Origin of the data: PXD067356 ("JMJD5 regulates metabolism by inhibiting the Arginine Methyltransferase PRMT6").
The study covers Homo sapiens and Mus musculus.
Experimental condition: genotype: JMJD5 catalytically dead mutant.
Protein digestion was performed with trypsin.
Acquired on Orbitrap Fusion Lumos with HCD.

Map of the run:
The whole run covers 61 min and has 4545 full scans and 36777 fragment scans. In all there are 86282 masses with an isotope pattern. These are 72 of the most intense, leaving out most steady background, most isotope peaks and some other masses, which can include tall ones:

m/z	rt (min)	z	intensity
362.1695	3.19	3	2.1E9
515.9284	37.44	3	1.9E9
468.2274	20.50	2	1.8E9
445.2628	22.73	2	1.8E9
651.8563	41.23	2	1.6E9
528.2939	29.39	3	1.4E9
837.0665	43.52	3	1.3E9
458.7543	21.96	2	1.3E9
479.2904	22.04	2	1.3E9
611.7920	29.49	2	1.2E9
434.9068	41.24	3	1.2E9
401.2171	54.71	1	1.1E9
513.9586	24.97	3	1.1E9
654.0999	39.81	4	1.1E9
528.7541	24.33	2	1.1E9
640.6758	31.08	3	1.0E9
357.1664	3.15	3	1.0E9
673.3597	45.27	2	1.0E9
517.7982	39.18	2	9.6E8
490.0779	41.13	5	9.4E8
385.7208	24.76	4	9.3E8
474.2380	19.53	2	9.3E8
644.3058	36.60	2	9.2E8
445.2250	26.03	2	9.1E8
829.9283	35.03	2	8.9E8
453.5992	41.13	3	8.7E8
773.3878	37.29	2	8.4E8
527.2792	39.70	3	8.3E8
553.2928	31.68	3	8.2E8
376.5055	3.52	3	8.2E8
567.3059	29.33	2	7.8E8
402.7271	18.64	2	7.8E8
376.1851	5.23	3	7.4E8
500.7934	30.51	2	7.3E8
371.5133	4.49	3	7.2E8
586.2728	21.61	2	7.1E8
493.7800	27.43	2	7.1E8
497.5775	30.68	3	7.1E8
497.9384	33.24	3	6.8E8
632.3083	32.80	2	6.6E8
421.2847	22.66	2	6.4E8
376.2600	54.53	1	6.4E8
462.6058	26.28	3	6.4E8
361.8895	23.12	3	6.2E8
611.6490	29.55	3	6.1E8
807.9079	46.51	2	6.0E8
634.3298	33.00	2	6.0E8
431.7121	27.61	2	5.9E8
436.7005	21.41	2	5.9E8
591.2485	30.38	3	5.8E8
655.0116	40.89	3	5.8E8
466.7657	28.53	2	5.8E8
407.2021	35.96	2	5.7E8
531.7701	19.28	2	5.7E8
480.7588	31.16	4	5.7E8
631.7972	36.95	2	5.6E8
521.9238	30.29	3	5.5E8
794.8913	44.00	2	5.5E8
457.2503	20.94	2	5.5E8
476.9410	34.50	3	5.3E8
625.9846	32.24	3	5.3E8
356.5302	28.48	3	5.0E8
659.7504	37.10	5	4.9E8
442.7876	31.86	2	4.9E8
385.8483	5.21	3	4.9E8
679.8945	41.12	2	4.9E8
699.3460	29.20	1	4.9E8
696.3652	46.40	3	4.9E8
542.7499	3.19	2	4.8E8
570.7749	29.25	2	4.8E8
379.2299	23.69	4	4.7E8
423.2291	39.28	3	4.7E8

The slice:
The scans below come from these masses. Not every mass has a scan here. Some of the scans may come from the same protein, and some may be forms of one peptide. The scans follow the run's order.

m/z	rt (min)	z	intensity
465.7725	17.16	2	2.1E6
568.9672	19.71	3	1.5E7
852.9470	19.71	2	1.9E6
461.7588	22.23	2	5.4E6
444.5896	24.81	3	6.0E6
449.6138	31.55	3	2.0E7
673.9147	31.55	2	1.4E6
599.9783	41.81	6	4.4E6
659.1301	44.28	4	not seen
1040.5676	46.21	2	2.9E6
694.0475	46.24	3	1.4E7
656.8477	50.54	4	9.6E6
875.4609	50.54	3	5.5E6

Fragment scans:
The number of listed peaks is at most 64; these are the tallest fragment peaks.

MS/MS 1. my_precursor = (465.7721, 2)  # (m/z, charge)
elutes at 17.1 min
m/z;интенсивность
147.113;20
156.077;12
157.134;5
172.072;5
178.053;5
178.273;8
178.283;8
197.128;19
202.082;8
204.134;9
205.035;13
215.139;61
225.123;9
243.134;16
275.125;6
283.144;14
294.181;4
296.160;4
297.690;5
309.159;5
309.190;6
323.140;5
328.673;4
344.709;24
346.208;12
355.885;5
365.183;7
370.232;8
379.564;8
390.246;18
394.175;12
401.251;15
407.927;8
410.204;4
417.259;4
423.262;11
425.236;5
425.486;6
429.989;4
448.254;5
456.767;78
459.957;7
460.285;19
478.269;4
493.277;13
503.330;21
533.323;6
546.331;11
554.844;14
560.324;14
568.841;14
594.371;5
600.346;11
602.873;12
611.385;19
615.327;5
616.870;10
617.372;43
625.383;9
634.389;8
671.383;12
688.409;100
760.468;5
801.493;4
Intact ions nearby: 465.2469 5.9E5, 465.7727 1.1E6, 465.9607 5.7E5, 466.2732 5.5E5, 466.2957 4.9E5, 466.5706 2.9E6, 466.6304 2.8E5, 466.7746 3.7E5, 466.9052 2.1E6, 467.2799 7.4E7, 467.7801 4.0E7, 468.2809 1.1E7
Peptide matches:
#1 ELANIRSK [99%]
Matched peaks: 147.113 (y1), 390.246 (y3), 503.330 (y4), 617.372 (y5), 309.190 (y5^2), 688.409 (y6), 344.709 (y6^2), 801.493 (y7), 401.251 (y7^2), 243.134 (b2), 600.346 (y5-NH3), 671.383 (y6-NH3), 225.123 (b2-H2O), 296.160 (b3-H2O), 410.204 (b4-H2O), 215.139 (a2), 456.767 (p-H2O^2)

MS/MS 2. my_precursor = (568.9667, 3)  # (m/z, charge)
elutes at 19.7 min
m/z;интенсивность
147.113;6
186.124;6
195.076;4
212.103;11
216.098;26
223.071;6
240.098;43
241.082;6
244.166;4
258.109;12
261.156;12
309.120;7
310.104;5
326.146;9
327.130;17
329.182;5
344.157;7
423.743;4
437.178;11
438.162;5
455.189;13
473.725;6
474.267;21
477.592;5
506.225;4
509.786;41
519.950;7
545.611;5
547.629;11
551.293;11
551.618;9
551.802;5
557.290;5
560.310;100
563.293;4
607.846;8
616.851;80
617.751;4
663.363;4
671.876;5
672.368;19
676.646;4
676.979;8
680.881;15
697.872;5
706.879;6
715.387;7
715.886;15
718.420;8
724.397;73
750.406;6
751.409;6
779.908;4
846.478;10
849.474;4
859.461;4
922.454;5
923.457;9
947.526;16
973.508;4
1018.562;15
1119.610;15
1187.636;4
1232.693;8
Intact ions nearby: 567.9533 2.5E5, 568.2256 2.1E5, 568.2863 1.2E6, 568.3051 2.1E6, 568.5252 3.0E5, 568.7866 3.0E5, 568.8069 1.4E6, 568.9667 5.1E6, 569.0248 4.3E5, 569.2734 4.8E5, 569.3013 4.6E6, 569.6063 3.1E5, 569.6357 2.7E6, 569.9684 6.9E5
Peptide matches:
#1 EQSQLTATQTRTVNK [99%]
Matched peaks: 147.113 (y1), 261.156 (y2), 718.420 (y6), 846.478 (y7), 423.743 (y7^2), 947.526 (y8), 474.267 (y8^2), 1018.562 (y9), 509.786 (y9^2), 1119.610 (y10), 560.310 (y10^2), 1232.693 (y11), 616.851 (y11^2), 680.881 (y12^2), 724.397 (y13^2), 258.109 (b2), 607.846 (y11-H2O^2), 671.876 (y12-H2O^2), 672.368 (y12-NH3^2), 715.387 (y13-H2O^2), 715.886 (y13-NH3^2), 240.098 (b2-H2O), 241.082 (b2-NH3), 327.130 (b3-H2O), 455.189 (b4-H2O), 563.293 (p-NH3^3), 216.098 (int. QS), 326.146 (int. QSQ-H2O), 329.182 (int. SQL), 344.157 (int. QSQ)

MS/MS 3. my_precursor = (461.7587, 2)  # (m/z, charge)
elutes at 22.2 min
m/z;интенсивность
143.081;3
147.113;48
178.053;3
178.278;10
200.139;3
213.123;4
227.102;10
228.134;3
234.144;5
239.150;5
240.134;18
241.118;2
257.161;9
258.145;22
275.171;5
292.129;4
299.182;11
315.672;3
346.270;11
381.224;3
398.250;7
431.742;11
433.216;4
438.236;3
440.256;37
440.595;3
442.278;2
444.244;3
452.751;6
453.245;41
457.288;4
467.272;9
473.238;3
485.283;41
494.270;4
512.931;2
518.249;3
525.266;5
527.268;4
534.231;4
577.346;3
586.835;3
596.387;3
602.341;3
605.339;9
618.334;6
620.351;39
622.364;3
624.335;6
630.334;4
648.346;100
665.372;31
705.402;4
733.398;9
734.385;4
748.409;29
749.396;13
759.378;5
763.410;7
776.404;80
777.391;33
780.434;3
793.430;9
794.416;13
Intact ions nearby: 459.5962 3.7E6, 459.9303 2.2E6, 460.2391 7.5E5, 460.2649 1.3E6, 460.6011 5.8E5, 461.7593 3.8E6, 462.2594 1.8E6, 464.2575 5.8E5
Peptide matches:
#1 (carb)-VRVSYQK [90%]
Matched peaks: 147.113 (y1), 275.171 (y2), 438.236 (y3), 525.266 (y4), 624.335 (y5), 780.434 (y6), 143.081 (b1), 299.182 (b2), 398.250 (b3), 485.283 (b4), 648.346 (b5), 776.404 (b6), 257.161 (y2-H2O), 258.145 (y2-NH3), 763.410 (y6-NH3), 381.224 (b3-NH3), 467.272 (b4-H2O), 630.334 (b5-H2O), 315.672 (b5-H2O^2), 759.378 (b6-NH3), 457.288 (a4), 620.351 (a5), 748.409 (a6), 452.751 (p-H2O^2), 453.245 (p-NH3^2), 292.129 (int. YQ)

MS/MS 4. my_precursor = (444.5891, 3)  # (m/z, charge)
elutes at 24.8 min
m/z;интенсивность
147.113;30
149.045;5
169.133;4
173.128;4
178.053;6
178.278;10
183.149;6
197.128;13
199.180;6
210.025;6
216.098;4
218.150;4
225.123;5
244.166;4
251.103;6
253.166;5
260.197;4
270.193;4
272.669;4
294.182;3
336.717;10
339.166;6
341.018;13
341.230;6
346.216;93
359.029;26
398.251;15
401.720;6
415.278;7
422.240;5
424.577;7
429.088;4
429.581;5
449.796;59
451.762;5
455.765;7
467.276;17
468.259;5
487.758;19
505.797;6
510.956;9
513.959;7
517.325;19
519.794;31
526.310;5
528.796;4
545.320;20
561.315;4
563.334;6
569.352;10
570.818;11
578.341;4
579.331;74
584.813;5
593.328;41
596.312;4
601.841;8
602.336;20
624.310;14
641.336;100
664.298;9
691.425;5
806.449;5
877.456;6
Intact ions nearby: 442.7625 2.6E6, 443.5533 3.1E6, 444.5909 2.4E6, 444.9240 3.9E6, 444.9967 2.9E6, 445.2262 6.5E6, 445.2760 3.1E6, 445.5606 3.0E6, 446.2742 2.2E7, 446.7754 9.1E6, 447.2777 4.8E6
Peptide matches:
#1 RIAGQDLRAGFK [99%]
Matched peaks: 147.113 (y1), 294.182 (y2), 422.240 (y4), 578.341 (y5), 691.425 (y6), 346.216 (y6^2), 806.449 (y7), 270.193 (b2), 341.230 (b3), 398.251 (b4), 526.310 (b5), 641.336 (b6), 455.765 (b8^2), 519.794 (b10^2), 593.328 (b11^2), 561.315 (y5-NH3), 487.758 (y9-NH3^2), 579.331 (y11-H2O^2), 253.166 (b2-NH3), 624.310 (b6-NH3), 584.813 (b11-NH3^2)

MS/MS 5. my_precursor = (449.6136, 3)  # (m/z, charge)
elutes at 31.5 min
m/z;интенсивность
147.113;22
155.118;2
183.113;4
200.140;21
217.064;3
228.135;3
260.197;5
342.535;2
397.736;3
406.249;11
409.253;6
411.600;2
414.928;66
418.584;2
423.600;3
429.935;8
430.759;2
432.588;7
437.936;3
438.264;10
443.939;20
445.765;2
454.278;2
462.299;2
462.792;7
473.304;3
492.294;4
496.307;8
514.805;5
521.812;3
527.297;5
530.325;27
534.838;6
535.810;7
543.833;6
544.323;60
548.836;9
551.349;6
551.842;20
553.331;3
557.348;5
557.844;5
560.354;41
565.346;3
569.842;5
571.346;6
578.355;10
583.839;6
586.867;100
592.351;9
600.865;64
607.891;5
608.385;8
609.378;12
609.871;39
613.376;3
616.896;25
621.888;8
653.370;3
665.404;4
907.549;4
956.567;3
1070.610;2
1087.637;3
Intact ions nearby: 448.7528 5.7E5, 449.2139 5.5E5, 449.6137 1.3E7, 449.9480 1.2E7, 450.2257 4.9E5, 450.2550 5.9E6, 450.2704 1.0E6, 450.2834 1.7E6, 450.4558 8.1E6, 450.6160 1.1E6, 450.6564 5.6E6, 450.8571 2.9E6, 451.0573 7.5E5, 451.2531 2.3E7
Peptide matches:
#1 NLGRLTRLYLK [99%]
Matched peaks: 147.113 (y1), 260.197 (y2), 560.354 (y9^2), 616.896 (y10^2), 411.600 (y10^3), 228.135 (b2), 406.249 (b7^2), 462.792 (b8^2), 1087.637 (b9), 544.323 (b9^2), 600.865 (b10^2), 551.349 (y9-H2O^2), 551.842 (y9-NH3^2), 607.891 (y10-H2O^2), 608.385 (y10-NH3^2), 397.736 (b7-NH3^2), 907.549 (b8-NH3), 454.278 (b8-NH3^2), 1070.610 (b9-NH3), 535.810 (b9-NH3^2), 592.351 (b10-NH3^2), 200.140 (a2), 443.939 (p-NH3^3)

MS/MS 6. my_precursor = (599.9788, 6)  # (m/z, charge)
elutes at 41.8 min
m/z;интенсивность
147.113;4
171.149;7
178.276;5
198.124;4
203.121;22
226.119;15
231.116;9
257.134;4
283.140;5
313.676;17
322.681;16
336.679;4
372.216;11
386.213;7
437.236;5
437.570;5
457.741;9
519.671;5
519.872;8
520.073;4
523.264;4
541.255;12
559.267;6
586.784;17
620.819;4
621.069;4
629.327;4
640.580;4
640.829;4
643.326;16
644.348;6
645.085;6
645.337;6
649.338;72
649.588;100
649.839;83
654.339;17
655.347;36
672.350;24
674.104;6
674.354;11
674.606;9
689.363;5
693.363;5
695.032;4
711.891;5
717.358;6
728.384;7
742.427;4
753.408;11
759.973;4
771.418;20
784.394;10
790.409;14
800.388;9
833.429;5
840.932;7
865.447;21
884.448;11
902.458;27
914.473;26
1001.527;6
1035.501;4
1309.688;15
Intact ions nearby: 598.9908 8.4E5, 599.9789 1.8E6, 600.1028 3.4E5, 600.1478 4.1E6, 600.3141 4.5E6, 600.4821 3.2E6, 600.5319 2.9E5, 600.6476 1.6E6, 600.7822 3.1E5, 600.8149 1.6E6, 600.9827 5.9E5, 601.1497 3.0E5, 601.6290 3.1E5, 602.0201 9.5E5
Peptide matches:
#1 EIRC(cam)IVMVPQWGTHQTVHLPGQLPQHEYLK [90%]
Matched peaks: 147.113 (y1), 689.363 (y5), 914.473 (y7), 457.741 (y7^2), 1309.688 (y11), 655.347 (y11^2), 437.236 (y11^3), 711.891 (y12^2), 728.384 (y19^3), 790.409 (y20^3), 865.447 (y22^3), 559.267 (b4), 672.350 (b5), 336.679 (b5^2), 771.418 (b6), 386.213 (b6^2), 902.458 (b7), 1001.527 (b8), 800.388 (y6-NH3), 541.255 (b4-H2O), 654.339 (b5-H2O), 753.408 (b6-H2O), 884.448 (b7-H2O), 283.140 (int. PGQ), 437.570 (y11^3 13C)

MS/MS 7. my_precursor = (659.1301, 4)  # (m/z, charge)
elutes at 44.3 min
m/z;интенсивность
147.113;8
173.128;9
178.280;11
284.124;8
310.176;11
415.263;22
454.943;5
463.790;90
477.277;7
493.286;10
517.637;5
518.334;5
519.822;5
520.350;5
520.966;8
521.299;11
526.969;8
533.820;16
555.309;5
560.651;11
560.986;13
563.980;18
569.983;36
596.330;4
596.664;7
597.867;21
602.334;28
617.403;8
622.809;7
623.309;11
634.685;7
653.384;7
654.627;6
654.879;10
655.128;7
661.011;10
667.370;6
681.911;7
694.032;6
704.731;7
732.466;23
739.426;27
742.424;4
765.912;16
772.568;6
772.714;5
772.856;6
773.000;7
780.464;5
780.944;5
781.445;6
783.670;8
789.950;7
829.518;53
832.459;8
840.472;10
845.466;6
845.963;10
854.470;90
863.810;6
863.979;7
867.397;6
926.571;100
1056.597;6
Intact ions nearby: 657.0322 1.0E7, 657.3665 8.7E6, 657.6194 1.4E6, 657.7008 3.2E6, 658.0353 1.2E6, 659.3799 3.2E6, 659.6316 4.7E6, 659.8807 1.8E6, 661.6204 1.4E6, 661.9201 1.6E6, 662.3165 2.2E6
Peptide matches:
#1 RRLFPPWIKPADTEPPPLLVYK [99%]
Matched peaks: 147.113 (y1), 310.176 (y2), 732.466 (y6), 829.518 (y7), 415.263 (y7^2), 926.571 (y8), 463.790 (y8^2), 560.986 (y15^3), 477.277 (b7^2), 533.820 (b8^2), 597.867 (b9^2), 681.911 (b11^2), 454.943 (b11^3), 739.426 (b12^2), 493.286 (b12^3), 789.950 (b13^2), 526.969 (b13^3), 854.470 (b14^2), 569.983 (b14^3), 602.334 (b15^3), 634.685 (b16^3), 1056.597 (b18^2), 704.731 (b18^3), 742.424 (b19^3), 653.384 (b5-NH3), 780.944 (b13-H2O^2), 845.466 (b14-H2O^2), 845.963 (b14-NH3^2), 654.627 (p-H2O^4), 654.879 (p-NH3^4), 284.124 (int. PAD), 518.334 (int. PPPLL), 520.350 (int. PPLLV), 617.403 (int. PPPLLV), 655.128 (p-NH3^4 13C), 781.445 (b13-H2O^2 13C)

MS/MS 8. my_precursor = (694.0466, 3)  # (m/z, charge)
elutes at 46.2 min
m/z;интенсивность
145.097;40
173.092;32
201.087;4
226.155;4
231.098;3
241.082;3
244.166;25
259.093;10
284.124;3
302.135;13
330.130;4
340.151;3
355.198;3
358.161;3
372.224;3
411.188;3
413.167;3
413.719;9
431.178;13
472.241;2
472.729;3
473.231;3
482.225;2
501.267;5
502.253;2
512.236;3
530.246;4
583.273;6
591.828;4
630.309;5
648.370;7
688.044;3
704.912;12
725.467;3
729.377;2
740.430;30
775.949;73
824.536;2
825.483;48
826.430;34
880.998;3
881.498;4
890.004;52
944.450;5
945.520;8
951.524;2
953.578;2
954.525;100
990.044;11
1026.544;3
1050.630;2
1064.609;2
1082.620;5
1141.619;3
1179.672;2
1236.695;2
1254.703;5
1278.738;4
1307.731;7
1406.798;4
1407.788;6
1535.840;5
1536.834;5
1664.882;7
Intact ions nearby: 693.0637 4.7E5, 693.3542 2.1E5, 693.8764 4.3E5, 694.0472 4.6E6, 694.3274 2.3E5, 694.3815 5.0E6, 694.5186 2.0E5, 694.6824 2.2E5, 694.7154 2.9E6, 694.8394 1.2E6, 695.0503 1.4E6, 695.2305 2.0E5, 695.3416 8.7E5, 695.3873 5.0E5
Peptide matches:
#1 TAEEVAALIRSLPVEEQPK [99%]
Matched peaks: 244.166 (y2), 372.224 (y3), 501.267 (y4), 630.309 (y5), 729.377 (y6), 826.430 (y7), 413.719 (y7^2), 1026.544 (y9), 591.828 (y10^2), 648.370 (y11^2), 704.912 (y12^2), 740.430 (y13^2), 775.949 (y14^2), 825.483 (y15^2), 890.004 (y16^2), 954.525 (y17^2), 990.044 (y18^2), 173.092 (b2), 302.135 (b3), 431.178 (b4), 530.246 (b5), 1141.619 (b11), 1254.703 (b12), 226.155 (y2-H2O), 355.198 (y3-NH3), 880.998 (y16-H2O^2), 881.498 (y16-NH3^2), 945.520 (y17-H2O^2), 284.124 (b3-H2O), 413.167 (b4-H2O), 512.236 (b5-H2O), 583.273 (b6-H2O), 1236.695 (b12-H2O), 145.097 (a2), 502.253 (a5), 688.044 (p-H2O^3), 201.087 (int. AE), 231.098 (int. EE-CO), 241.082 (int. EE-H2O), 259.093 (int. EE), 330.130 (int. AEE), 340.151 (int. EEV-H2O), 358.161 (int. EEV)

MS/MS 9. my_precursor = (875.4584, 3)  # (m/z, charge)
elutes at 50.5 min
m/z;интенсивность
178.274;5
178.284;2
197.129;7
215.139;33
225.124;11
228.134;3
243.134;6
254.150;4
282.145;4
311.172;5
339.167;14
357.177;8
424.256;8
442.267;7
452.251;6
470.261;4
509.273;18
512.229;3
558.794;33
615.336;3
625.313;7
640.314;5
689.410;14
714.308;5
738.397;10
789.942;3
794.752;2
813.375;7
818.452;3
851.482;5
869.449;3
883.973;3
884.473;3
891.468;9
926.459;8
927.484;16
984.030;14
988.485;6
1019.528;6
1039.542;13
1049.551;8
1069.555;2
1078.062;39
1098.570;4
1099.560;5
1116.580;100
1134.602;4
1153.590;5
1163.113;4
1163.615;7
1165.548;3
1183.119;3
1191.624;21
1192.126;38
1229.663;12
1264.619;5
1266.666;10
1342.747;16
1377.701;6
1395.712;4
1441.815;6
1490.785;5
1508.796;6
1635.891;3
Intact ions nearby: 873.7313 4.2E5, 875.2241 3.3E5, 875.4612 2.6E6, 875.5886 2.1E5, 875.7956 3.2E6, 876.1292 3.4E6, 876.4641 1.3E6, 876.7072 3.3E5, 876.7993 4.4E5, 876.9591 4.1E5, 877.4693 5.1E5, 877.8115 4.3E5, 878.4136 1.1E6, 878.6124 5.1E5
Peptide matches:
#1 ELGGLGMLSMGHVLIPQSDLRWSK [99%]
Matched peaks: 689.410 (y5), 891.468 (y7), 1019.528 (y8), 1116.580 (y9), 558.794 (y9^2), 1229.663 (y10), 615.336 (y10^2), 1342.747 (y11), 1441.815 (y12), 789.942 (y13^2), 1635.891 (y14), 818.452 (y14^2), 883.973 (y15^2), 927.484 (y16^2), 984.030 (y17^2), 1049.551 (y18^2), 1078.062 (y19^2), 1134.602 (y20^2), 1163.113 (y21^2), 1191.624 (y22^2), 794.752 (y22^3), 243.134 (b2), 357.177 (b4), 470.261 (b5), 1395.712 (b14), 1508.796 (b15), 1098.570 (y9-H2O), 1099.560 (y9-NH3), 1069.555 (y19-NH3^2), 1183.119 (y22-NH3^2), 225.124 (b2-H2O), 282.145 (b3-H2O), 339.167 (b4-H2O), 452.251 (b5-H2O), 509.273 (b6-H2O), 640.314 (b7-H2O), 1165.548 (b12-H2O), 1264.619 (b13-H2O), 1377.701 (b14-H2O), 1490.785 (b15-H2O), 215.139 (a2), 442.267 (a5), 869.449 (p-H2O^3), 228.134 (int. LGG), 884.473 (y15^2 13C), 1163.615 (y21^2 13C), 1192.126 (y22^2 13C)

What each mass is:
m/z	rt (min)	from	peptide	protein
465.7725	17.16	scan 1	ELANIRSK	AP2A1 (or a close relative)
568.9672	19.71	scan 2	EQSQLTATQTRTVNK	PRPF8
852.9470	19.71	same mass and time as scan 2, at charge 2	EQSQLTATQTRTVNK	PRPF8
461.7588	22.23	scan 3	(carb)-VRVSYQK	PRPF8
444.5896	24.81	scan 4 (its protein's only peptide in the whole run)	RIAGQDLRAGFK	LRRC40 (rests on one peptide)
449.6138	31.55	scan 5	NLGRLTRLYLK	PRPF8
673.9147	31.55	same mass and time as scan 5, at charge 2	NLGRLTRLYLK	PRPF8
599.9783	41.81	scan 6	EIRC(cam)IVMVPQWGTHQTVHLPGQLPQHEYLK	PRPF8
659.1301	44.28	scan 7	RRLFPPWIKPADTEPPPLLVYK	PRPF8
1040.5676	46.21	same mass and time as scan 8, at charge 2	TAEEVAALIRSLPVEEQPK	PRPF8
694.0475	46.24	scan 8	TAEEVAALIRSLPVEEQPK	PRPF8
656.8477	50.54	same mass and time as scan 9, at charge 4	ELGGLGMLSMGHVLIPQSDLRWSK	PRPF8
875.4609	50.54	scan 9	ELGGLGMLSMGHVLIPQSDLRWSK	PRPF8

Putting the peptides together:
- Scans 2, 3, 5, 6, 7, 8 and 9: 7 peptides of Pre-mRNA-processing-splicing factor 8 (PRPF8, Q6P2Q9). These scans cover residues 443-449, 775-785, 933-954, 1321-1344, 1841-1859, 2035-2049 and 2141-2170 of its 2335 residues.